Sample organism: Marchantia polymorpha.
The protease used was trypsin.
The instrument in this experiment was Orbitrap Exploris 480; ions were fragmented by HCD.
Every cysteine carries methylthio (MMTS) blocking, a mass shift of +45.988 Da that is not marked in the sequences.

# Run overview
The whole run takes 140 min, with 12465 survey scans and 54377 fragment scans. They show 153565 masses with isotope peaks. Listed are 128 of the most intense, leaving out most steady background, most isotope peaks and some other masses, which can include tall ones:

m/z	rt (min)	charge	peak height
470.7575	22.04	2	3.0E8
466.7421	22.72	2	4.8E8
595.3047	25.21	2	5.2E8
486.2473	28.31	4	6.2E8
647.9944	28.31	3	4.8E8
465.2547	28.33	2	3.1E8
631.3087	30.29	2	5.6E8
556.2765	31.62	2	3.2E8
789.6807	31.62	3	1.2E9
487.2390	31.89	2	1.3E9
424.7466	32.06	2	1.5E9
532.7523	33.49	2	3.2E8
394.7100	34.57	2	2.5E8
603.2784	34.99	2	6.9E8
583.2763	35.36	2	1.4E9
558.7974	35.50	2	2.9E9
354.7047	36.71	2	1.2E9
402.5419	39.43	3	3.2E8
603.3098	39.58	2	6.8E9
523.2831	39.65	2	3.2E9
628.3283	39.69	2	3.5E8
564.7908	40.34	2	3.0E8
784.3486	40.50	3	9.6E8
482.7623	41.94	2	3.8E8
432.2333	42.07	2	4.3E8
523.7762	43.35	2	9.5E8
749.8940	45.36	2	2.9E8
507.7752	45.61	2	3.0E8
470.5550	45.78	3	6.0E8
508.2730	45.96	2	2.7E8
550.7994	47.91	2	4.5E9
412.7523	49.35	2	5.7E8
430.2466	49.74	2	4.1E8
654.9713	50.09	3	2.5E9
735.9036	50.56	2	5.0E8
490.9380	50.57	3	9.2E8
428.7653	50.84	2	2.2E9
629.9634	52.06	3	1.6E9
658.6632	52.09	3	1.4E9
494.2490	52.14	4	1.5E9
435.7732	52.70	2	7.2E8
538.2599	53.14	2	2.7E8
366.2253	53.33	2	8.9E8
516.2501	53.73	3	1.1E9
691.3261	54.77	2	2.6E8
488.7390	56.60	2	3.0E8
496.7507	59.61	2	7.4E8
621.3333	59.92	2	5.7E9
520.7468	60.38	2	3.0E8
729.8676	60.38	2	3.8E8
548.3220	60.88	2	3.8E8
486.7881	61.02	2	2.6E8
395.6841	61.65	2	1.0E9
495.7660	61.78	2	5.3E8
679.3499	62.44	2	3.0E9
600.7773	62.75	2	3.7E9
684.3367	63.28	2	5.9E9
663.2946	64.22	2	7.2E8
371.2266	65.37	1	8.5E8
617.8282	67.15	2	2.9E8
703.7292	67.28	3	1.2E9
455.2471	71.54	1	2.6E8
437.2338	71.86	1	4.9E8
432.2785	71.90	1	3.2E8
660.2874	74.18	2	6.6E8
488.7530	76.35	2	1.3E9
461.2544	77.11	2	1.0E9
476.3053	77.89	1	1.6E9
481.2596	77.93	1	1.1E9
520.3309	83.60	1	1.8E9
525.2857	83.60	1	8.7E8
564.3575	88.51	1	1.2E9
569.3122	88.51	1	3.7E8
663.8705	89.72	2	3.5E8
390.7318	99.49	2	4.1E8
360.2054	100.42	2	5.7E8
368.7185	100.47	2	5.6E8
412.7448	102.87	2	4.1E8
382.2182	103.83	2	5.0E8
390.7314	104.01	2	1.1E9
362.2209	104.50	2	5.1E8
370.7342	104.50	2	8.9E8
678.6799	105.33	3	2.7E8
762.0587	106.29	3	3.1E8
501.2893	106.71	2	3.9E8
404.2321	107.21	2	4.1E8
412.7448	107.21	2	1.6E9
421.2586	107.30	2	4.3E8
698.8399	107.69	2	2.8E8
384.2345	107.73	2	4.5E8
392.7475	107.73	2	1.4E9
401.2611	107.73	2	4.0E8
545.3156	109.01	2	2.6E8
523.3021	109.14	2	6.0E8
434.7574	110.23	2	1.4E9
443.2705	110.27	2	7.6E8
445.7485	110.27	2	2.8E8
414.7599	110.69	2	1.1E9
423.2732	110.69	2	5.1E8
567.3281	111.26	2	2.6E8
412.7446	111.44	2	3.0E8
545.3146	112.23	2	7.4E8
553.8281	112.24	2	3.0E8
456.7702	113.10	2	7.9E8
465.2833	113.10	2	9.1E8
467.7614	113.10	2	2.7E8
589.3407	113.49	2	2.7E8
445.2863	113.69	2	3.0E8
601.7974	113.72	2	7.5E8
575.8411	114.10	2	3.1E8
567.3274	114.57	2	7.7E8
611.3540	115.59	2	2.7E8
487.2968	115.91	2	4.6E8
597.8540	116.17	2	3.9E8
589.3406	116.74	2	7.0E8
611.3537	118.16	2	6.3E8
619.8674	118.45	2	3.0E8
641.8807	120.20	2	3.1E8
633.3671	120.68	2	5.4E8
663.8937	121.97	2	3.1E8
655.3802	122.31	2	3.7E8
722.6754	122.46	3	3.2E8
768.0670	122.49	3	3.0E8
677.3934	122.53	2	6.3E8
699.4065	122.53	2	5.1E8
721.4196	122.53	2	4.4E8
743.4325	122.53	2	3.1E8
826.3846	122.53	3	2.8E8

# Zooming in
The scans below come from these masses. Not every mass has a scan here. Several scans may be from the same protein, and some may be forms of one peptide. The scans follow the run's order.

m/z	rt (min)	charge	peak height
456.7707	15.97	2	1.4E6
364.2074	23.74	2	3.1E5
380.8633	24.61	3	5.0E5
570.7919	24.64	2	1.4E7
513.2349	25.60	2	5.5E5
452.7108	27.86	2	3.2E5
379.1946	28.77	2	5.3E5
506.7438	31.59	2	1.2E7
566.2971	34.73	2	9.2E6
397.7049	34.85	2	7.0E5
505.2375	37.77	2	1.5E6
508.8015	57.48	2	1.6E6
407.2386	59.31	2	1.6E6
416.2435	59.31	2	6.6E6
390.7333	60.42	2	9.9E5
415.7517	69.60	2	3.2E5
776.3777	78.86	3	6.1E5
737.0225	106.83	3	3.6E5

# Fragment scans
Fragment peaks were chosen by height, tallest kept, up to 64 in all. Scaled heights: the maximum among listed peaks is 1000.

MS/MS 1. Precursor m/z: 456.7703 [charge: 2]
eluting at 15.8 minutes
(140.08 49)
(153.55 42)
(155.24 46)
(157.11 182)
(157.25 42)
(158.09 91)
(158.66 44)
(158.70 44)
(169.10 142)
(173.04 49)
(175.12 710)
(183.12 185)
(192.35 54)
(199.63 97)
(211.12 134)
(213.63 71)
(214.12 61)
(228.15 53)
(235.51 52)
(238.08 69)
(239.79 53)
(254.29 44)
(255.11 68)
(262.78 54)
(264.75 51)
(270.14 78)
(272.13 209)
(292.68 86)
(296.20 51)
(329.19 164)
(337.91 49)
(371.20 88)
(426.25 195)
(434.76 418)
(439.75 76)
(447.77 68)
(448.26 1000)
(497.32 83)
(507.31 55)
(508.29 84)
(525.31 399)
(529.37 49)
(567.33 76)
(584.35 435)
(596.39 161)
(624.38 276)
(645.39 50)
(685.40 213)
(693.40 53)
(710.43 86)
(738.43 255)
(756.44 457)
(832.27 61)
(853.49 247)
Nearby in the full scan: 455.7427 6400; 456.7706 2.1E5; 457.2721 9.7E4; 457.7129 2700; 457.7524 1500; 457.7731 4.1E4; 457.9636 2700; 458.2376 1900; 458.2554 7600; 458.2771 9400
Proposed peptide: RATPVVNR
ID confidence: 0.99
Marked peaks:
(140.08 49) unknown
(153.55 42) unknown
(155.24 46) unknown
(157.11 182) y1-H2O
(157.25 42) unknown
(158.09 91) y1-NH3
(158.66 44) unknown
(158.70 44) unknown
(169.10 142) unknown
(173.04 49) unknown
(175.12 710) y1
(183.12 185) unknown
(192.35 54) unknown
(199.63 97) unknown
(211.12 134) b2-NH3
(213.63 71) b4^2+
(214.12 61) VN internal
(228.15 53) b2
(235.51 52) unknown
(238.08 69) unknown
(239.79 53) unknown
(254.29 44) unknown
(255.11 68) unknown
(262.78 54) unknown
(264.75 51) unknown
(270.14 78) ATP internal
(272.13 209) y2-NH3
(292.68 86) y5^2+
(296.20 51) PVV internal
(329.19 164) b3
(337.91 49) unknown
(371.20 88) y3-NH3
(426.25 195) b4
(434.76 418) unknown
(439.75 76) unknown
(447.77 68) prec-H2O^2+
(448.26 1000) prec-NH3^2+
(497.32 83) a5
(507.31 55) b5-H2O
(508.29 84) b5-NH3
(525.31 399) b5
(529.37 49) unknown
(567.33 76) y5-NH3
(584.35 435) y5
(596.39 161) a6
(624.38 276) b6
(645.39 50) unknown
(685.40 213) y6
(693.40 53) unknown
(710.43 86) a7
(738.43 255) b7
(756.44 457) y7
(832.27 61) unknown
(853.49 247) unknown

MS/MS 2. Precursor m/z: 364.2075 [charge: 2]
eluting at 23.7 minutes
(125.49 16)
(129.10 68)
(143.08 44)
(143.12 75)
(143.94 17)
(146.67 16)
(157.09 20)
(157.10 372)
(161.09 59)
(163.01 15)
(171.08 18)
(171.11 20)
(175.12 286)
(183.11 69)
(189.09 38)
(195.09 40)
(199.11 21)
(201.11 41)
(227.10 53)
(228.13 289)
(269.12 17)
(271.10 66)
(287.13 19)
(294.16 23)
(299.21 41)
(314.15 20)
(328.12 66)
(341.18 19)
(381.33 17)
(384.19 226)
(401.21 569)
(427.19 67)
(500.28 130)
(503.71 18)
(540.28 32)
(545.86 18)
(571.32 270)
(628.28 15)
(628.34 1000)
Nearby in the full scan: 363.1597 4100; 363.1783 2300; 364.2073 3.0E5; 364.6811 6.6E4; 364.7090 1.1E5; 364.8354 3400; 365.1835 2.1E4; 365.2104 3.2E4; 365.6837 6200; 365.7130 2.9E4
Proposed peptide: VGAVPER
ID confidence: 0.99
Marked peaks:
(125.49 16) unknown
(129.10 68) a2
(143.08 44) unknown
(143.12 75) AV-CO internal
(143.94 17) unknown
(146.67 16) unknown
(157.09 20) unknown
(157.10 372) b2
(161.09 59) unknown
(163.01 15) unknown
(171.08 18) unknown
(171.11 20) AV internal
(175.12 286) y1
(183.11 69) unknown
(189.09 38) unknown
(195.09 40) unknown
(199.11 21) PE-CO internal
(201.11 41) unknown
(227.10 53) PE internal
(228.13 289) b3
(269.12 17) unknown
(271.10 66) unknown
(287.13 19) y2-NH3
(294.16 23) unknown
(299.21 41) unknown
(314.15 20) unknown
(328.12 66) unknown
(341.18 19) unknown
(381.33 17) unknown
(384.19 226) y3-NH3
(401.21 569) y3
(427.19 67) unknown
(500.28 130) y4
(503.71 18) unknown
(540.28 32) unknown
(545.86 18) unknown
(571.32 270) y5
(628.28 15) unknown
(628.34 1000) y6

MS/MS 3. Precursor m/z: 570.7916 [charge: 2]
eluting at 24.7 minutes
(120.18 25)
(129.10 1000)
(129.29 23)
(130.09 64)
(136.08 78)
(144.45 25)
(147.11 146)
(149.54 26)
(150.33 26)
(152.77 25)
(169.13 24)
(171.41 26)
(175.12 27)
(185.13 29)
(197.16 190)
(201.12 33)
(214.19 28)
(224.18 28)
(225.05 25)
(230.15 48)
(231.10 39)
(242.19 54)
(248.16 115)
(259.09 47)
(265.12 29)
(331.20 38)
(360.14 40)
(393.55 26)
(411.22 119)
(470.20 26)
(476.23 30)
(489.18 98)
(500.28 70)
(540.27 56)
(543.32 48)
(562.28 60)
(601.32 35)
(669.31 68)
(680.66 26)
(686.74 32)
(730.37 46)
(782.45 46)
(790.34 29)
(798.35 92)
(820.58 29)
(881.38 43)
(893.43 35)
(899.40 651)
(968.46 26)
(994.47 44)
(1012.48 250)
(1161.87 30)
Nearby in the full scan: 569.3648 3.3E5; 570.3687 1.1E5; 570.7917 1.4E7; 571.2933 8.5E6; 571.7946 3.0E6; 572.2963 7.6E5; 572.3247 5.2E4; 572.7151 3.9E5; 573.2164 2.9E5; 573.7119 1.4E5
Proposed peptide: KITEEEYTK
ID confidence: 0.99
Marked peaks:
(120.18 25) unknown
(129.10 1000) y1-H2O
(129.29 23) unknown
(130.09 64) y1-NH3
(136.08 78) immonium Y
(144.45 25) unknown
(147.11 146) y1
(149.54 26) unknown
(150.33 26) unknown
(152.77 25) unknown
(169.13 24) unknown
(171.41 26) unknown
(175.12 27) unknown
(185.13 29) unknown
(197.16 190) unknown
(201.12 33) unknown
(214.19 28) a2
(224.18 28) b2-H2O
(225.05 25) unknown
(230.15 48) y2-H2O
(231.10 39) TE internal
(242.19 54) b2
(248.16 115) y2
(259.09 47) EE internal
(265.12 29) YT internal
(331.20 38) unknown
(360.14 40) TEE internal
(393.55 26) unknown
(411.22 119) y3
(470.20 26) unknown
(476.23 30) unknown
(489.18 98) TEEE internal
(500.28 70) unknown
(540.27 56) y4
(543.32 48) unknown
(562.28 60) prec-NH3^2+
(601.32 35) b5
(669.31 68) y5
(680.66 26) unknown
(686.74 32) unknown
(730.37 46) b6
(782.45 46) unknown
(790.34 29) unknown
(798.35 92) y6
(820.58 29) unknown
(881.38 43) y7-H2O
(893.43 35) b7
(899.40 651) y7
(968.46 26) unknown
(994.47 44) b8
(1012.48 250) y8
(1161.87 30) unknown

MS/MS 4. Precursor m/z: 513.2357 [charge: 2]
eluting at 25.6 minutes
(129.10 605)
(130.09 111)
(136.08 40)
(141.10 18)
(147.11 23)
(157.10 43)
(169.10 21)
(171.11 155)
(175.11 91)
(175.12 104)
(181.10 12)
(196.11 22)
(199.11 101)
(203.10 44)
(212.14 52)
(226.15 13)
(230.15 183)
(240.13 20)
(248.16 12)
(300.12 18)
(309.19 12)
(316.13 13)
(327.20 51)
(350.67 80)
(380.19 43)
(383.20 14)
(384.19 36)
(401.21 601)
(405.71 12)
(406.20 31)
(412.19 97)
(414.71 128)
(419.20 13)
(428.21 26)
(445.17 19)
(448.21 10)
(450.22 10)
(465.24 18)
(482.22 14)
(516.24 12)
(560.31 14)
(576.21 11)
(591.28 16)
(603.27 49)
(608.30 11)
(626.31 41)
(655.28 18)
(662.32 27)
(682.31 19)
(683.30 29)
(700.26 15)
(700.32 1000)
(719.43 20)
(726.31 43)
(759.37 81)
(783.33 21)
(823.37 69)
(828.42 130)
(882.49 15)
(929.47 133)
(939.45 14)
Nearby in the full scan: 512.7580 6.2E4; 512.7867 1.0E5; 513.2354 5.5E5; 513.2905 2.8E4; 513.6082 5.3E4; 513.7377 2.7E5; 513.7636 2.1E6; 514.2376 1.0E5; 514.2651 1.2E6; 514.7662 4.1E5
Proposed peptide: TTPAM(ox)EMTK
ID confidence: 0.65
Competing matches: TTPAMEM(ox)TK (0.25)
These differ only in where the modification sits.
Marked peaks for the leading candidate:
(129.10 605) y1-H2O
(130.09 111) y1-NH3
(136.08 40) unknown
(141.10 18) unknown
(147.11 23) y1
(157.10 43) unknown
(169.10 21) unknown
(171.11 155) unknown
(175.11 91) a2
(175.12 104) unknown
(181.10 12) unknown
(196.11 22) unknown
(199.11 101) unknown
(203.10 44) b2
(212.14 52) unknown
(226.15 13) unknown
(230.15 183) y2-H2O
(240.13 20) unknown
(248.16 12) y2
(300.12 18) unknown
(309.19 12) unknown
(316.13 13) unknown
(327.20 51) unknown
(350.67 80) unknown
(380.19 43) y7-CH4SO^2+
(383.20 14) unknown
(384.19 36) unknown
(401.21 601) unknown
(405.71 12) unknown
(406.20 31) unknown
(412.19 97) y7^2+
(414.71 128) unknown
(419.20 13) unknown
(428.21 26) unknown
(445.17 19) unknown
(448.21 10) unknown
(450.22 10) unknown
(465.24 18) unknown
(482.22 14) unknown
(516.24 12) unknown
(560.31 14) unknown
(576.21 11) unknown
(591.28 16) y5-CH4SO
(603.27 49) unknown
(608.30 11) unknown
(626.31 41) unknown
(655.28 18) y5
(662.32 27) y6-CH4SO
(682.31 19) unknown
(683.30 29) unknown
(700.26 15) unknown
(700.32 1000) unknown
(719.43 20) unknown
(726.31 43) y6
(759.37 81) y7-CH4SO
(783.33 21) unknown
(823.37 69) y7
(828.42 130) unknown
(882.49 15) unknown
(929.47 133) unknown
(939.45 14) unknown

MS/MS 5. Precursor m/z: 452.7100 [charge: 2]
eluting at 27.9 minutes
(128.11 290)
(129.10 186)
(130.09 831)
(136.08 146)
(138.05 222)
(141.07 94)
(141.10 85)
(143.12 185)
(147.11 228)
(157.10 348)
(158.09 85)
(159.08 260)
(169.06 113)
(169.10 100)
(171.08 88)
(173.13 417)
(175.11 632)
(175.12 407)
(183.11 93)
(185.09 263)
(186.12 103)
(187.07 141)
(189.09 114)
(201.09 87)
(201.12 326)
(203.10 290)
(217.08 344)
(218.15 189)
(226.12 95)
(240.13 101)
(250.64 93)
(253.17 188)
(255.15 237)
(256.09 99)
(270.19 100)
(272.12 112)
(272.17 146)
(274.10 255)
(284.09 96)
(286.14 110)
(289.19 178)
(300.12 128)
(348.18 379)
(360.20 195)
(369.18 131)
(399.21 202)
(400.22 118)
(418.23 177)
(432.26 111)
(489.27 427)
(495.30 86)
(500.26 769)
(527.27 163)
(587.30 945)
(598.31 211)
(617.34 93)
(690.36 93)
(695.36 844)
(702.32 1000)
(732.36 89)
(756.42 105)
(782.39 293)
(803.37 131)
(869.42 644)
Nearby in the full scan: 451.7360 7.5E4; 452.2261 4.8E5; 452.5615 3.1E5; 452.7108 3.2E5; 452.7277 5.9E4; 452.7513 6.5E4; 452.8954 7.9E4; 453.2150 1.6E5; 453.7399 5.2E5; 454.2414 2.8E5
Proposed peptide: TTDSPMPR
ID confidence: 0.90
Marked peaks:
(128.11 290) unknown
(129.10 186) unknown
(130.09 831) unknown
(136.08 146) unknown
(138.05 222) unknown
(141.07 94) unknown
(141.10 85) unknown
(143.12 185) unknown
(147.11 228) unknown
(157.10 348) unknown
(158.09 85) y1-NH3
(159.08 260) unknown
(169.06 113) unknown
(169.10 100) unknown
(171.08 88) unknown
(173.13 417) unknown
(175.11 632) a2
(175.12 407) y1
(183.11 93) unknown
(185.09 263) b2-H2O
(186.12 103) unknown
(187.07 141) unknown
(189.09 114) unknown
(201.09 87) unknown
(201.12 326) unknown
(203.10 290) b2
(217.08 344) unknown
(218.15 189) unknown
(226.12 95) unknown
(240.13 101) unknown
(250.64 93) y4^2+
(253.17 188) unknown
(255.15 237) y2-NH3
(256.09 99) unknown
(270.19 100) unknown
(272.12 112) unknown
(272.17 146) y2
(274.10 255) unknown
(284.09 96) unknown
(286.14 110) unknown
(289.19 178) unknown
(300.12 128) b3-H2O
(348.18 379) unknown
(360.20 195) unknown
(369.18 131) unknown
(399.21 202) unknown
(400.22 118) unknown
(418.23 177) unknown
(432.26 111) unknown
(489.27 427) unknown
(495.30 86) unknown
(500.26 769) y4
(527.27 163) unknown
(587.30 945) y5
(598.31 211) unknown
(617.34 93) unknown
(690.36 93) unknown
(695.36 844) unknown
(702.32 1000) y6
(732.36 89) unknown
(756.42 105) unknown
(782.39 293) unknown
(803.37 131) y7
(869.42 644) unknown

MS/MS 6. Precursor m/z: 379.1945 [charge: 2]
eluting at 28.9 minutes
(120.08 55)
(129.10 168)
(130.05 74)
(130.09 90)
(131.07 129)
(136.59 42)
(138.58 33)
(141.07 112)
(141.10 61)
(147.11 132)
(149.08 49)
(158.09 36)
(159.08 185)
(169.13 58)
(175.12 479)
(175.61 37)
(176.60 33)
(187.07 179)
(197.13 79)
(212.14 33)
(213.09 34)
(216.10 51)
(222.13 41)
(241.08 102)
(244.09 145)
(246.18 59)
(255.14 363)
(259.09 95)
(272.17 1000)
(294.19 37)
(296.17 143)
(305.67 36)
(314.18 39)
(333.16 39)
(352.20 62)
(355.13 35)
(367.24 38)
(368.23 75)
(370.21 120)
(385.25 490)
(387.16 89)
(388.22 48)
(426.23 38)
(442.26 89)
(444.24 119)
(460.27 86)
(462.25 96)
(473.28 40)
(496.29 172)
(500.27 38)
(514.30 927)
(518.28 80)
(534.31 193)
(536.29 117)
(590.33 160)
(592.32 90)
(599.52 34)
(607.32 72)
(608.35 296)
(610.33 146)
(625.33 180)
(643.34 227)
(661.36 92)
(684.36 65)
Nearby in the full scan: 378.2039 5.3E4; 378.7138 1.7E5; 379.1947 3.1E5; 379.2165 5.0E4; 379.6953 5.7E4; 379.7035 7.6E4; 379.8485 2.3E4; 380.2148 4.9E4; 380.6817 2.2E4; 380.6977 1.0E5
Proposed peptide: GGEELPR
ID confidence: 0.99
Marked peaks:
(120.08 55) unknown
(129.10 168) unknown
(130.05 74) unknown
(130.09 90) unknown
(131.07 129) unknown
(136.59 42) unknown
(138.58 33) unknown
(141.07 112) unknown
(141.10 61) unknown
(147.11 132) unknown
(149.08 49) unknown
(158.09 36) y1-NH3
(159.08 185) GE-CO internal
(169.13 58) unknown
(175.12 479) y1
(175.61 37) unknown
(176.60 33) unknown
(187.07 179) GE internal
(197.13 79) unknown
(212.14 33) unknown
(213.09 34) unknown
(216.10 51) a3
(222.13 41) unknown
(241.08 102) EE-H2O internal
(244.09 145) b3
(246.18 59) unknown
(255.14 363) y2-NH3
(259.09 95) EE internal
(272.17 1000) y2
(294.19 37) unknown
(296.17 143) unknown
(305.67 36) unknown
(314.18 39) unknown
(333.16 39) unknown
(352.20 62) unknown
(355.13 35) b4-H2O
(367.24 38) y3-H2O
(368.23 75) y3-NH3
(370.21 120) unknown
(385.25 490) y3
(387.16 89) unknown
(388.22 48) unknown
(426.23 38) unknown
(442.26 89) unknown
(444.24 119) unknown
(460.27 86) unknown
(462.25 96) unknown
(473.28 40) unknown
(496.29 172) y4-H2O
(500.27 38) unknown
(514.30 927) y4
(518.28 80) unknown
(534.31 193) unknown
(536.29 117) unknown
(590.33 160) unknown
(592.32 90) unknown
(599.52 34) unknown
(607.32 72) unknown
(608.35 296) unknown
(610.33 146) unknown
(625.33 180) y5-H2O
(643.34 227) y5
(661.36 92) unknown
(684.36 65) unknown

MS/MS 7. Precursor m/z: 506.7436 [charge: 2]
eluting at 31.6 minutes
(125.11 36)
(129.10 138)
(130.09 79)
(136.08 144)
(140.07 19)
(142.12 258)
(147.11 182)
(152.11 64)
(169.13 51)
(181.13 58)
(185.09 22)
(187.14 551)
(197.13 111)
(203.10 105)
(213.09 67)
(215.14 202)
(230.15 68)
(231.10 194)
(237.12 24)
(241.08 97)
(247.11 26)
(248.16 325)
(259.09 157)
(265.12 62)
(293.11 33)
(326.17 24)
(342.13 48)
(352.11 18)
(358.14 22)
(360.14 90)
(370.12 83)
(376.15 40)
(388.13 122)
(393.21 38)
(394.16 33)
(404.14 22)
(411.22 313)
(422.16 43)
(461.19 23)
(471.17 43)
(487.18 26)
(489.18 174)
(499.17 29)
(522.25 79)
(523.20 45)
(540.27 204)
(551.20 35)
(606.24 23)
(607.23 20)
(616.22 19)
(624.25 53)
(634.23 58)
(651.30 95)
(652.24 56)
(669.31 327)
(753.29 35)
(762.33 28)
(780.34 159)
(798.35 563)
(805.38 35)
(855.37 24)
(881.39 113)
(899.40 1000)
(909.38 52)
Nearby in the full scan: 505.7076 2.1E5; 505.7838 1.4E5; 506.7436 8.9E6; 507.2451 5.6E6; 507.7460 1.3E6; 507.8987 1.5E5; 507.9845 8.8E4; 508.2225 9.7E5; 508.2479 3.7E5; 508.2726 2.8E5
Compared with scan 3, the neutral mass is about 128.10 Da lighter. Recurring here: that scan's y1, y2, y3, y4, y5, y6 and y7.
Proposed peptide: ITEEEYTK
ID confidence: 0.99
Marked peaks:
(125.11 36) unknown
(129.10 138) y1-H2O
(130.09 79) y1-NH3
(136.08 144) immonium Y
(140.07 19) unknown
(142.12 258) unknown
(147.11 182) y1
(152.11 64) unknown
(169.13 51) unknown
(181.13 58) unknown
(185.09 22) unknown
(187.14 551) a2
(197.13 111) b2-H2O
(203.10 105) TE-CO internal
(213.09 67) TE-H2O internal
(215.14 202) b2
(230.15 68) y2-H2O
(231.10 194) TE internal
(237.12 24) YT-CO internal
(241.08 97) EE-H2O internal
(247.11 26) YT-H2O internal
(248.16 325) y2
(259.09 157) EE internal
(265.12 62) YT internal
(293.11 33) EY internal
(326.17 24) b3-H2O
(342.13 48) TEE-H2O internal
(352.11 18) unknown
(358.14 22) unknown
(360.14 90) TEE internal
(370.12 83) EEE-H2O internal
(376.15 40) EYT-H2O internal
(388.13 122) EEE internal
(393.21 38) y3-H2O
(394.16 33) EYT internal
(404.14 22) EEY-H2O internal
(411.22 313) y3
(422.16 43) EEY internal
(461.19 23) unknown
(471.17 43) unknown
(487.18 26) unknown
(489.18 174) TEEE internal
(499.17 29) unknown
(522.25 79) y4-H2O
(523.20 45) EEYT internal
(540.27 204) y4
(551.20 35) EEEY internal
(606.24 23) unknown
(607.23 20) unknown
(616.22 19) unknown
(624.25 53) unknown
(634.23 58) unknown
(651.30 95) y5-H2O
(652.24 56) unknown
(669.31 327) y5
(753.29 35) unknown
(762.33 28) unknown
(780.34 159) y6-H2O
(798.35 563) y6
(805.38 35) unknown
(855.37 24) unknown
(881.39 113) y7-H2O
(899.40 1000) y7
(909.38 52) unknown

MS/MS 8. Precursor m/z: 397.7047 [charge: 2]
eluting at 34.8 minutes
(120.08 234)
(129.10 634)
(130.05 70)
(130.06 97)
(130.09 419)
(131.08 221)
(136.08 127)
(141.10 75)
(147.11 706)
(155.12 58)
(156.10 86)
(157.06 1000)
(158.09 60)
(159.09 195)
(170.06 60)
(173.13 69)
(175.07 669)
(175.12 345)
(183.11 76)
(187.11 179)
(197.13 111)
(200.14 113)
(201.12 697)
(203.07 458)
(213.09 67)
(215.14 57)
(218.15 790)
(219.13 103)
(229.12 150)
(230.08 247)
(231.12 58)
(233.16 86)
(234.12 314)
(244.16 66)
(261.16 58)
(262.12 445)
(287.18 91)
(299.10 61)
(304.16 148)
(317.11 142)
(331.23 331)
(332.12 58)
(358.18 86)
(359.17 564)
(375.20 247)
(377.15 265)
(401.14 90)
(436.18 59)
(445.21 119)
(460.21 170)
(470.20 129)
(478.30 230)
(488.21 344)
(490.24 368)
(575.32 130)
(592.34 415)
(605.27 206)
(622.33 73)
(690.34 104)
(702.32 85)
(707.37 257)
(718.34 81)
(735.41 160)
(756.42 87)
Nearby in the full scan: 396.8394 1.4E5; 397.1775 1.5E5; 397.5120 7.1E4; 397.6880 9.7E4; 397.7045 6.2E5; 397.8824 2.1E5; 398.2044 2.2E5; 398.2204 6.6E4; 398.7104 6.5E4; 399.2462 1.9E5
Proposed peptide: SDNFIAK
ID confidence: 0.99
Marked peaks:
(120.08 234) immonium F
(129.10 634) y1-H2O
(130.05 70) unknown
(130.06 97) unknown
(130.09 419) y1-NH3
(131.08 221) unknown
(136.08 127) unknown
(141.10 75) unknown
(147.11 706) y1
(155.12 58) unknown
(156.10 86) unknown
(157.06 1000) unknown
(158.09 60) unknown
(159.09 195) unknown
(170.06 60) unknown
(173.13 69) unknown
(175.07 669) a2
(175.12 345) unknown
(183.11 76) unknown
(187.11 179) unknown
(197.13 111) unknown
(200.14 113) y2-H2O
(201.12 697) y2-NH3
(203.07 458) b2
(213.09 67) unknown
(215.14 57) unknown
(218.15 790) y2
(219.13 103) unknown
(229.12 150) unknown
(230.08 247) unknown
(231.12 58) unknown
(233.16 86) unknown
(234.12 314) unknown
(244.16 66) unknown
(261.16 58) unknown
(262.12 445) unknown
(287.18 91) unknown
(299.10 61) b3-H2O
(304.16 148) unknown
(317.11 142) b3
(331.23 331) y3
(332.12 58) unknown
(358.18 86) unknown
(359.17 564) unknown
(375.20 247) NFI internal
(377.15 265) DNF internal
(401.14 90) unknown
(436.18 59) unknown
(445.21 119) unknown
(460.21 170) unknown
(470.20 129) unknown
(478.30 230) y4
(488.21 344) unknown
(490.24 368) unknown
(575.32 130) y5-NH3
(592.34 415) y5
(605.27 206) unknown
(622.33 73) unknown
(690.34 104) y6-NH3
(702.32 85) unknown
(707.37 257) y6
(718.34 81) unknown
(735.41 160) unknown
(756.42 87) unknown

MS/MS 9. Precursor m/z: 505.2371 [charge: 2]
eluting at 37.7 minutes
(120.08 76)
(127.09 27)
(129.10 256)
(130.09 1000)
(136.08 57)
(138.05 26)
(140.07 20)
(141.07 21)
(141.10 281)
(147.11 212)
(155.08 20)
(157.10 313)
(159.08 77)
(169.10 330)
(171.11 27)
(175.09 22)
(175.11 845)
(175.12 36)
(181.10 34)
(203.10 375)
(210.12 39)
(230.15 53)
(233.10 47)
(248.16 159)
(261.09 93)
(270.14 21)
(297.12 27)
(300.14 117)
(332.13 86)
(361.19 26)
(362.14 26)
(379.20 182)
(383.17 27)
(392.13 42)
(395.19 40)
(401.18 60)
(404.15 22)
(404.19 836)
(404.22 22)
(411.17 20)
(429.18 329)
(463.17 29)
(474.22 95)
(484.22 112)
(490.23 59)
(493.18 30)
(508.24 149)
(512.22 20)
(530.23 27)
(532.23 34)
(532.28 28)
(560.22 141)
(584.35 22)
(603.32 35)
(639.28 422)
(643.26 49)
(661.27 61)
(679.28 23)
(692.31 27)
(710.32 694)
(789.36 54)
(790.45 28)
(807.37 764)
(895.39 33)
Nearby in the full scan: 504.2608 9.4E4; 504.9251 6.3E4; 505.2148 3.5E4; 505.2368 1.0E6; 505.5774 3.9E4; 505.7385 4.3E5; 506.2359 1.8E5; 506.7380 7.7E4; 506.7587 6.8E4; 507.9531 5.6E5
Proposed peptide: TTPAMEMTK
ID confidence: 0.99
Marked peaks:
(120.08 76) unknown
(127.09 27) unknown
(129.10 256) y1-H2O
(130.09 1000) y1-NH3
(136.08 57) unknown
(138.05 26) unknown
(140.07 20) unknown
(141.07 21) unknown
(141.10 281) PA-CO internal
(147.11 212) y1
(155.08 20) unknown
(157.10 313) unknown
(159.08 77) unknown
(169.10 330) PA internal
(171.11 27) unknown
(175.09 22) unknown
(175.11 845) a2
(175.12 36) unknown
(181.10 34) unknown
(203.10 375) b2
(210.12 39) unknown
(230.15 53) y2-H2O
(233.10 47) MT internal
(248.16 159) y2
(261.09 93) ME internal
(270.14 21) TPA internal
(297.12 27) unknown
(300.14 117) PAM internal
(332.13 86) AME internal
(361.19 26) y3-H2O
(362.14 26) EMT internal
(379.20 182) y3
(383.17 27) unknown
(392.13 42) MEM internal
(395.19 40) y7-H2O^2+
(401.18 60) TPAM internal
(404.15 22) unknown
(404.19 836) y7^2+
(404.22 22) unknown
(411.17 20) unknown
(429.18 329) PAME internal
(463.17 29) AMEM internal
(474.22 95) unknown
(484.22 112) b5-H2O
(490.23 59) y4-H2O
(493.18 30) MEMT internal
(508.24 149) y4
(512.22 20) unknown
(530.23 27) unknown
(532.23 34) unknown
(532.28 28) unknown
(560.22 141) PAMEM internal
(584.35 22) unknown
(603.32 35) unknown
(639.28 422) y5
(643.26 49) unknown
(661.27 61) PAMEMT internal
(679.28 23) unknown
(692.31 27) y6-H2O
(710.32 694) y6
(789.36 54) y7-H2O
(790.45 28) unknown
(807.37 764) y7
(895.39 33) unknown

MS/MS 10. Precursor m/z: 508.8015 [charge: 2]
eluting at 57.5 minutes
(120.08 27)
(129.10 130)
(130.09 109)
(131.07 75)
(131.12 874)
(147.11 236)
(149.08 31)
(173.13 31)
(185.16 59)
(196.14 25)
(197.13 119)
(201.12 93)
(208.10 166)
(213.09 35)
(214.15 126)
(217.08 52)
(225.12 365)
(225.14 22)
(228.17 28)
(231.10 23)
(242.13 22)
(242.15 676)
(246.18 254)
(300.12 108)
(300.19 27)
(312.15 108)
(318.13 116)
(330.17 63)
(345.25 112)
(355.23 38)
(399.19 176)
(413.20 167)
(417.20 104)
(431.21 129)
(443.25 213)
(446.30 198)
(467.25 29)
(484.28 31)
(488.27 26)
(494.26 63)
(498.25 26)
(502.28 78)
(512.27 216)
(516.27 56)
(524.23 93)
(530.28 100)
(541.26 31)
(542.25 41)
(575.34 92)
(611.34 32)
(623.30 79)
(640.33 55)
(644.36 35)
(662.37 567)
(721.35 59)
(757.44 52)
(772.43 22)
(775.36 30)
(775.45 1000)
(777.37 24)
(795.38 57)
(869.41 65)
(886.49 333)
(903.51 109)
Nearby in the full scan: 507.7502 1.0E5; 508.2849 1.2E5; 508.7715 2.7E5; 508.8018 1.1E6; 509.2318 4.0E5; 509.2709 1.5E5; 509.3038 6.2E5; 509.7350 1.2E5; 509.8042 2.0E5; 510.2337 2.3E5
Proposed peptide: LQLSETVVK
ID confidence: 0.99
Marked peaks:
(120.08 27) unknown
(129.10 130) y1-H2O
(130.09 109) y1-NH3
(131.07 75) unknown
(131.12 874) unknown
(147.11 236) y1
(149.08 31) unknown
(173.13 31) LS-CO internal
(185.16 59) unknown
(196.14 25) unknown
(197.13 119) unknown
(201.12 93) LS internal
(208.10 166) unknown
(213.09 35) ET-H2O internal
(214.15 126) a2
(217.08 52) SE internal
(225.12 365) b2-NH3
(225.14 22) unknown
(228.17 28) y2-H2O
(231.10 23) ET internal
(242.13 22) unknown
(242.15 676) b2
(246.18 254) y2
(300.12 108) SET-H2O internal
(300.19 27) TVV internal
(312.15 108) LSE-H2O internal
(318.13 116) SET internal
(330.17 63) LSE internal
(345.25 112) y3
(355.23 38) b3
(399.19 176) unknown
(413.20 167) unknown
(417.20 104) SETV internal
(431.21 129) LSET internal
(443.25 213) y8-H2O^2+
(446.30 198) y4
(467.25 29) unknown
(484.28 31) unknown
(488.27 26) unknown
(494.26 63) unknown
(498.25 26) unknown
(502.28 78) unknown
(512.27 216) unknown
(516.27 56) unknown
(524.23 93) unknown
(530.28 100) unknown
(541.26 31) unknown
(542.25 41) unknown
(575.34 92) y5
(611.34 32) unknown
(623.30 79) unknown
(640.33 55) unknown
(644.36 35) y6-H2O
(662.37 567) y6
(721.35 59) unknown
(757.44 52) y7-H2O
(772.43 22) unknown
(775.36 30) unknown
(775.45 1000) y7
(777.37 24) unknown
(795.38 57) unknown
(869.41 65) unknown
(886.49 333) y8-NH3
(903.51 109) y8

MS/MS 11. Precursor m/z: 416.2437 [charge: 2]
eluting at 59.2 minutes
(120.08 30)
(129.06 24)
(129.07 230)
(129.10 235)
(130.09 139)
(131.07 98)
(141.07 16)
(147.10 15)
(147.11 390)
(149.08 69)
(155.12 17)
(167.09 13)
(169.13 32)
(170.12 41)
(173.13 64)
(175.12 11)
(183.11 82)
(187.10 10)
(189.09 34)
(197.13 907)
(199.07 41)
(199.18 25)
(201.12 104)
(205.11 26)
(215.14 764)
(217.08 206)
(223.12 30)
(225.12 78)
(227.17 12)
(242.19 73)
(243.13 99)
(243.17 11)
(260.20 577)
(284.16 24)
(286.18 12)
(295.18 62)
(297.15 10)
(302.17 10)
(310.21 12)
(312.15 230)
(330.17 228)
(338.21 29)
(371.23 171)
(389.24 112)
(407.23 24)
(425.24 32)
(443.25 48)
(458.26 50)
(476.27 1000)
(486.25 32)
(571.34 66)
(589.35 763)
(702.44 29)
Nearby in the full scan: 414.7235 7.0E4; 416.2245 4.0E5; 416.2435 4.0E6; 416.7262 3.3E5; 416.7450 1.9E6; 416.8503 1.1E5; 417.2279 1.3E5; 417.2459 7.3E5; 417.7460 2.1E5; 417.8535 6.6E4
Proposed peptide: EILSELK
ID confidence: 0.98
Marked peaks:
(120.08 30) unknown
(129.06 24) unknown
(129.07 230) unknown
(129.10 235) y1-H2O
(130.09 139) y1-NH3
(131.07 98) unknown
(141.07 16) unknown
(147.10 15) unknown
(147.11 390) y1
(149.08 69) unknown
(155.12 17) unknown
(167.09 13) unknown
(169.13 32) unknown
(170.12 41) unknown
(173.13 64) LS-CO internal
(175.12 11) unknown
(183.11 82) LS-H2O internal
(187.10 10) unknown
(189.09 34) SE-CO internal
(197.13 907) unknown
(199.07 41) SE-H2O internal
(199.18 25) IL-CO internal
(201.12 104) LS internal
(205.11 26) unknown
(215.14 764) a2
(217.08 206) SE internal
(223.12 30) unknown
(225.12 78) b2-H2O
(227.17 12) IL internal
(242.19 73) y2-H2O
(243.13 99) b2
(243.17 11) y2-NH3
(260.20 577) y2
(284.16 24) unknown
(286.18 12) y5-H2O^2+
(295.18 62) y5^2+
(297.15 10) unknown
(302.17 10) unknown
(310.21 12) unknown
(312.15 230) LSE-H2O internal
(330.17 228) LSE internal
(338.21 29) b3-H2O
(371.23 171) y3-H2O
(389.24 112) y3
(407.23 24) unknown
(425.24 32) b4-H2O
(443.25 48) b4
(458.26 50) y4-H2O
(476.27 1000) y4
(486.25 32) unknown
(571.34 66) y5-H2O
(589.35 763) y5
(702.44 29) y6

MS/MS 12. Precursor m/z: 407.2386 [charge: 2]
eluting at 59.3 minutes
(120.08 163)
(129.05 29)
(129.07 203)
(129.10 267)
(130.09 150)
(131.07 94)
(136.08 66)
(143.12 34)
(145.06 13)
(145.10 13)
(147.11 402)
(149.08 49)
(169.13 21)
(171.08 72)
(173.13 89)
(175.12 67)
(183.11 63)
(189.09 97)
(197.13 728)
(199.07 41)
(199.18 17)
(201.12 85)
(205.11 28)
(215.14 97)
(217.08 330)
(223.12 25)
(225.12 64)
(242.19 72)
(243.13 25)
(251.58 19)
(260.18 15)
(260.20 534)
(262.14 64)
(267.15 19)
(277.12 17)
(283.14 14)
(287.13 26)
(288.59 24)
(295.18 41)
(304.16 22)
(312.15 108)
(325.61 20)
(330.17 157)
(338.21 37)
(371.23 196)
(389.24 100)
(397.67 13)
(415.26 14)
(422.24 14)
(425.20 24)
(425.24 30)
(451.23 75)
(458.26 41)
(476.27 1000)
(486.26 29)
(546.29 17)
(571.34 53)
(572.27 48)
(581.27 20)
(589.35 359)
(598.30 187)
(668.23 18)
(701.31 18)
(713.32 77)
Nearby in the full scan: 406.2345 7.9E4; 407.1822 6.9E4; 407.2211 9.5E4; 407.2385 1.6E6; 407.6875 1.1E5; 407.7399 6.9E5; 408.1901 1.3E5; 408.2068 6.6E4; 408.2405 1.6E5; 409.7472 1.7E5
Compared with scan 11, this peptide measures about 18.01 Da lighter. The peaks in common include that scan's y1, y2, y3, y4, y5 and y5^2+. Shifted by that mass: scan 11's b2 to 225.12, b4 to 425.24.
Proposed peptide: E(-h2o)ILSELK
ID confidence: 0.85
Marked peaks:
(120.08 163) unknown
(129.05 29) unknown
(129.07 203) unknown
(129.10 267) y1-H2O
(130.09 150) y1-NH3
(131.07 94) unknown
(136.08 66) unknown
(143.12 34) unknown
(145.06 13) unknown
(145.10 13) unknown
(147.11 402) y1
(149.08 49) unknown
(169.13 21) unknown
(171.08 72) unknown
(173.13 89) LS-CO internal
(175.12 67) unknown
(183.11 63) LS-H2O internal
(189.09 97) SE-CO internal
(197.13 728) a2
(199.07 41) SE-H2O internal
(199.18 17) unknown
(201.12 85) LS internal
(205.11 28) unknown
(215.14 97) EL-CO internal
(217.08 330) SE internal
(223.12 25) unknown
(225.12 64) b2
(242.19 72) y2-H2O
(243.13 25) EL internal
(251.58 19) unknown
(260.18 15) unknown
(260.20 534) y2
(262.14 64) unknown
(267.15 19) unknown
(277.12 17) unknown
(283.14 14) unknown
(287.13 26) unknown
(288.59 24) unknown
(295.18 41) y5^2+
(304.16 22) unknown
(312.15 108) LSE-H2O internal
(325.61 20) unknown
(330.17 157) LSE internal
(338.21 37) b3
(371.23 196) y3-H2O
(389.24 100) y3
(397.67 13) unknown
(415.26 14) unknown
(422.24 14) unknown
(425.20 24) unknown
(425.24 30) b4
(451.23 75) unknown
(458.26 41) y4-H2O
(476.27 1000) y4
(486.26 29) unknown
(546.29 17) unknown
(571.34 53) y5-H2O
(572.27 48) unknown
(581.27 20) unknown
(589.35 359) y5
(598.30 187) unknown
(668.23 18) unknown
(701.31 18) unknown
(713.32 77) unknown

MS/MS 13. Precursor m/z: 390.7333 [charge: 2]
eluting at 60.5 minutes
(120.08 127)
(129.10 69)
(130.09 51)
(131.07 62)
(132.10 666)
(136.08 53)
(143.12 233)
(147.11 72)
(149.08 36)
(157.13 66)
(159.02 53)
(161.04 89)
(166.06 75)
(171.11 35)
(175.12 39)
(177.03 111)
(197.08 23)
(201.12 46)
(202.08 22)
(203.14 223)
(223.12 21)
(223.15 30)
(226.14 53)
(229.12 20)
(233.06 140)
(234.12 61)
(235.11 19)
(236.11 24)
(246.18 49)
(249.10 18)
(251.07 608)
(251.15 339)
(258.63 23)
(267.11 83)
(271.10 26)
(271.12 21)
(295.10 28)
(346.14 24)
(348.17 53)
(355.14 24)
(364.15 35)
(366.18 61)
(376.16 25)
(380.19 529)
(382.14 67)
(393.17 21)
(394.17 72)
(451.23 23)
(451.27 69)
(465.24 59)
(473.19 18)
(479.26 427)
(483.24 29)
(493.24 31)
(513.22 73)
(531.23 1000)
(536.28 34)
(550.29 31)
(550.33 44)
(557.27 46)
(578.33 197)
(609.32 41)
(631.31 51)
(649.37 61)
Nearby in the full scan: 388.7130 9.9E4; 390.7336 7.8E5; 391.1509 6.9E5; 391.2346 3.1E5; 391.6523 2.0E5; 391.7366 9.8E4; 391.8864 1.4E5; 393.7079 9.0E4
Proposed peptide: LHEVVAL
ID confidence: 0.95
Marked peaks:
(120.08 127) unknown
(129.10 69) unknown
(130.09 51) unknown
(131.07 62) unknown
(132.10 666) y1
(136.08 53) unknown
(143.12 233) unknown
(147.11 72) unknown
(149.08 36) unknown
(157.13 66) unknown
(159.02 53) unknown
(161.04 89) unknown
(166.06 75) unknown
(171.11 35) unknown
(175.12 39) unknown
(177.03 111) unknown
(197.08 23) unknown
(201.12 46) unknown
(202.08 22) unknown
(203.14 223) y2
(223.12 21) unknown
(223.15 30) a2
(226.14 53) unknown
(229.12 20) unknown
(233.06 140) unknown
(234.12 61) unknown
(235.11 19) unknown
(236.11 24) unknown
(246.18 49) unknown
(249.10 18) unknown
(251.07 608) unknown
(251.15 339) b2
(258.63 23) unknown
(267.11 83) unknown
(271.10 26) unknown
(271.12 21) unknown
(295.10 28) unknown
(346.14 24) unknown
(348.17 53) HEV-H2O internal
(355.14 24) unknown
(364.15 35) unknown
(366.18 61) HEV internal
(376.16 25) unknown
(380.19 529) b3
(382.14 67) unknown
(393.17 21) unknown
(394.17 72) unknown
(451.23 23) unknown
(451.27 69) a4
(465.24 59) HEVV internal
(473.19 18) unknown
(479.26 427) b4
(483.24 29) unknown
(493.24 31) unknown
(513.22 73) unknown
(531.23 1000) unknown
(536.28 34) unknown
(550.29 31) unknown
(550.33 44) a5
(557.27 46) unknown
(578.33 197) b5
(609.32 41) unknown
(631.31 51) unknown
(649.37 61) b6

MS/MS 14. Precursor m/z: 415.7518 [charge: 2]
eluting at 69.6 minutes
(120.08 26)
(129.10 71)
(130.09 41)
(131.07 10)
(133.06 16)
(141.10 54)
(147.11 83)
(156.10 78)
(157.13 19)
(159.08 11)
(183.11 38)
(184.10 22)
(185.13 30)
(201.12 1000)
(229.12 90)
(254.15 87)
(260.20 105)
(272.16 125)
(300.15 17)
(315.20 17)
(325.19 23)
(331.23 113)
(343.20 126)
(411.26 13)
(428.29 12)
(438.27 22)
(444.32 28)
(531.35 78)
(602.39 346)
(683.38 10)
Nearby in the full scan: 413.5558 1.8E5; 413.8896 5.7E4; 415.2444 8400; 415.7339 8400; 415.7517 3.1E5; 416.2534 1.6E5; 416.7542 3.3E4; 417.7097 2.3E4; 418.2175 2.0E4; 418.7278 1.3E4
Proposed peptide: DIASIALK
ID confidence: 0.99
Marked peaks:
(120.08 26) unknown
(129.10 71) y1-H2O
(130.09 41) y1-NH3
(131.07 10) unknown
(133.06 16) unknown
(141.10 54) unknown
(147.11 83) y1
(156.10 78) unknown
(157.13 19) IA-CO internal
(159.08 11) AS internal
(183.11 38) unknown
(184.10 22) unknown
(185.13 30) IA internal
(201.12 1000) a2
(229.12 90) b2
(254.15 87) unknown
(260.20 105) y2
(272.16 125) a3
(300.15 17) b3
(315.20 17) unknown
(325.19 23) unknown
(331.23 113) y3
(343.20 126) ASIA internal
(411.26 13) unknown
(428.29 12) unknown
(438.27 22) unknown
(444.32 28) y4
(531.35 78) y5
(602.39 346) y6
(683.38 10) unknown

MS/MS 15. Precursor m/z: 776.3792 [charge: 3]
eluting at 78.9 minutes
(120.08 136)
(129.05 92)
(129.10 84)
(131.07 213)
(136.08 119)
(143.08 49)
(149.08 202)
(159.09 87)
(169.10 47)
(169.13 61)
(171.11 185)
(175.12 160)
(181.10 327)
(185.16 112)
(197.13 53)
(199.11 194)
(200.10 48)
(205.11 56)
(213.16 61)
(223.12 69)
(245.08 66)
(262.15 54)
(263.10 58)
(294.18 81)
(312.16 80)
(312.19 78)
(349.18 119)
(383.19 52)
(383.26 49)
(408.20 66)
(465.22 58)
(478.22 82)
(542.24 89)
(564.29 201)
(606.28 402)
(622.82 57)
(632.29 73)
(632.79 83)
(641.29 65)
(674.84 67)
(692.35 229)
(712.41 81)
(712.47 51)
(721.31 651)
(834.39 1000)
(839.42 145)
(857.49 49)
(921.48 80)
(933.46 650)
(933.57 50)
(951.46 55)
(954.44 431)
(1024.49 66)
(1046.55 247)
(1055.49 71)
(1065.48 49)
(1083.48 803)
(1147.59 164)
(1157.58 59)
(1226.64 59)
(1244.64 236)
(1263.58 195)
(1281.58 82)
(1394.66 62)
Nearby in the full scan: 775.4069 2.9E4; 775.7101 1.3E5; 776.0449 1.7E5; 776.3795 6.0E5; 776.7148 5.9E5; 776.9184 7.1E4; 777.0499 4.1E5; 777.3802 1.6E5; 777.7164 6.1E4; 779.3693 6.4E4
Proposed peptide: AAGAHGVQFDEPTLVLDQESSR
ID confidence: 0.99
Marked peaks:
(120.08 136) immonium F
(129.05 92) unknown
(129.10 84) unknown
(131.07 213) unknown
(136.08 119) unknown
(143.08 49) b2
(149.08 202) unknown
(159.09 87) unknown
(169.10 47) unknown
(169.13 61) unknown
(171.11 185) PT-CO internal
(175.12 160) y1
(181.10 327) PT-H2O internal
(185.16 112) LV-CO internal
(197.13 53) unknown
(199.11 194) PT internal
(200.10 48) b3
(205.11 56) unknown
(213.16 61) LV internal
(223.12 69) unknown
(245.08 66) DE internal
(262.15 54) y2
(263.10 58) FD internal
(294.18 81) PTL-H2O internal
(312.16 80) unknown
(312.19 78) PTL internal
(349.18 119) y3
(383.19 52) unknown
(383.26 49) unknown
(408.20 66) b5
(465.22 58) b6
(478.22 82) y4
(542.24 89) b11^2+
(564.29 201) b7
(606.28 402) y5
(622.82 57) y11^2+
(632.29 73) b13-H2O^2+
(632.79 83) b13-H2O^2+ isotope
(641.29 65) b13^2+
(674.84 67) unknown
(692.35 229) b8
(712.41 81) unknown
(712.47 51) unknown
(721.31 651) y6
(834.39 1000) y7
(839.42 145) b9
(857.49 49) unknown
(921.48 80) unknown
(933.46 650) y8
(933.57 50) unknown
(951.46 55) y17-H2O^2+
(954.44 431) b10
(1024.49 66) b20-H2O^2+
(1046.55 247) y9
(1055.49 71) a11
(1065.48 49) b11-H2O
(1083.48 803) b11
(1147.59 164) y10
(1157.58 59) unknown
(1226.64 59) y11-H2O
(1244.64 236) y11
(1263.58 195) b13-H2O
(1281.58 82) b13
(1394.66 62) b14

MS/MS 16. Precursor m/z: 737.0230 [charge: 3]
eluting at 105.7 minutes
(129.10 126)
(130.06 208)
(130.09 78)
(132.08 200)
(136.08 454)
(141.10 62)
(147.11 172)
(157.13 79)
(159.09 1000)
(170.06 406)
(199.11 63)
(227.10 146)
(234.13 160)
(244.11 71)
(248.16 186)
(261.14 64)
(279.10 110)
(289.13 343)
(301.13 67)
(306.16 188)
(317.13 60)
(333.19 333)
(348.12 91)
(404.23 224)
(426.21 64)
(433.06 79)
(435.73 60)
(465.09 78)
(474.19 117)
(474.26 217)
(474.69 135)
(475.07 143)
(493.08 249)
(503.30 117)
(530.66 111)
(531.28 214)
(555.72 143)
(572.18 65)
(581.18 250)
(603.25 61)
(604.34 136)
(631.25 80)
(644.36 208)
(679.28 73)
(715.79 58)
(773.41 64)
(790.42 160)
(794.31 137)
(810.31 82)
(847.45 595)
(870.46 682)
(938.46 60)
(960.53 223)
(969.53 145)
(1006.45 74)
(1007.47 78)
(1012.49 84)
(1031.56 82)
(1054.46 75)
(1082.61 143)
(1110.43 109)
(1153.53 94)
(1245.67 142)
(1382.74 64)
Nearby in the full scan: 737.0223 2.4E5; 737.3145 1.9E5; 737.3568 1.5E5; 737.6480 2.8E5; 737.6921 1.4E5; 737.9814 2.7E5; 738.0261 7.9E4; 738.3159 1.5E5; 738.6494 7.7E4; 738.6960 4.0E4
Proposed peptide: WFDTNYHYIVPEIGPETK
ID confidence: 0.99
Marked peaks:
(129.10 126) y1-H2O
(130.06 208) unknown
(130.09 78) y1-NH3
(132.08 200) unknown
(136.08 454) immonium Y
(141.10 62) unknown
(147.11 172) y1
(157.13 79) unknown
(159.09 1000) immonium W
(170.06 406) unknown
(199.11 63) PE-CO internal
(227.10 146) PE internal
(234.13 160) unknown
(244.11 71) unknown
(248.16 186) y2
(261.14 64) unknown
(279.10 110) unknown
(289.13 343) unknown
(301.13 67) YH internal
(306.16 188) a2
(317.13 60) unknown
(333.19 333) unknown
(348.12 91) unknown
(404.23 224) unknown
(426.21 64) unknown
(433.06 79) unknown
(435.73 60) y8^2+
(465.09 78) unknown
(474.19 117) b7-NH3^2+
(474.26 217) y4
(474.69 135) b7-NH3^2+ isotope
(475.07 143) unknown
(493.08 249) unknown
(503.30 117) unknown
(530.66 111) unknown
(531.28 214) y5
(555.72 143) b8-NH3^2+
(572.18 65) unknown
(581.18 250) unknown
(603.25 61) unknown
(604.34 136) unknown
(631.25 80) unknown
(644.36 208) y6
(679.28 73) unknown
(715.79 58) unknown
(773.41 64) y7
(790.42 160) unknown
(794.31 137) unknown
(810.31 82) b6-NH3
(847.45 595) unknown
(870.46 682) y8
(938.46 60) y16^2+
(960.53 223) unknown
(969.53 145) y9
(1006.45 74) unknown
(1007.47 78) unknown
(1012.49 84) unknown
(1031.56 82) unknown
(1054.46 75) unknown
(1082.61 143) y10
(1110.43 109) b8-NH3
(1153.53 94) unknown
(1245.67 142) y11
(1382.74 64) y12

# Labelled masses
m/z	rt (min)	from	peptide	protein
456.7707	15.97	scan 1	RATPVVNR	5-methyltetrahydropteroyltriglutamate--homocysteine S-methyltransferase (A0AAF6ALH6)
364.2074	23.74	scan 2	VGAVPER	5-methyltetrahydropteroyltriglutamate--homocysteine S-methyltransferase (A0AAF6ALH6)
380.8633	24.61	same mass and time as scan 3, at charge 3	KITEEEYTK	5-methyltetrahydropteroyltriglutamate--homocysteine S-methyltransferase (A0AAF6ALH6)
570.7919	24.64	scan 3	KITEEEYTK	5-methyltetrahydropteroyltriglutamate--homocysteine S-methyltransferase (A0AAF6ALH6)
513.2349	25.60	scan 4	TTPAM(ox)EMTK (site uncertain)	5-methyltetrahydropteroyltriglutamate--homocysteine S-methyltransferase (A0AAF6ALH6)
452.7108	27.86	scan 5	TTDSPMPR	AMP-dependent synthetase/ligase domain-containing protein (A0A176WMJ8)
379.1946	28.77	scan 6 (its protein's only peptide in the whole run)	GGEELPR	Protein kinase domain-containing protein (A0A2R6XMN6) (rests on one peptide)
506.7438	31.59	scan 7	ITEEEYTK	5-methyltetrahydropteroyltriglutamate--homocysteine S-methyltransferase (A0AAF6ALH6)
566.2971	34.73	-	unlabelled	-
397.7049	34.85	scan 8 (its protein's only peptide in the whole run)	SDNFIAK	Pectinesterase (A0A176W094) (rests on one peptide)
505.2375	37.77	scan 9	TTPAMEMTK	5-methyltetrahydropteroyltriglutamate--homocysteine S-methyltransferase (A0AAF6ALH6)
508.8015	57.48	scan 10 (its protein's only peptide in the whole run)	LQLSETVVK	Uncharacterized protein (A0A176VGB6) (rests on one peptide)
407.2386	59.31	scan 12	E(-h2o)ILSELK	5-methyltetrahydropteroyltriglutamate--homocysteine S-methyltransferase (A0AAF6ALH6)
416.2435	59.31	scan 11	EILSELK	5-methyltetrahydropteroyltriglutamate--homocysteine S-methyltransferase (A0AAF6ALH6)
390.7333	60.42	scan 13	LHEVVAL	5-methyltetrahydropteroyltriglutamate--homocysteine S-methyltransferase (A0AAF6ALH6)
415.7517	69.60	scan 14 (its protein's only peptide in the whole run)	DIASIALK	Cullin-associated NEDD8-dissociated protein 1 (A0A176WJG9) (rests on one peptide)
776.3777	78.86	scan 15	AAGAHGVQFDEPTLVLDQESSR	5-methyltetrahydropteroyltriglutamate--homocysteine S-methyltransferase (A0AAF6ALH6)
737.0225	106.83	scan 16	WFDTNYHYIVPEIGPETK	5-methyltetrahydropteroyltriglutamate--homocysteine S-methyltransferase (A0AAF6ALH6)

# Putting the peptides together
- Scans 1, 2, 3, 4, 7, 9, 11, 12, 13, 15 and 16: 9 peptides of 5-methyltetrahydropteroyltriglutamate--homocysteine S-methyltransferase (Mp_1g04570, A0AAF6ALH6). These scans cover residues 155-161, 183-209, 270-298, 438-444, 492-499 and 537-545 of its 845 residues.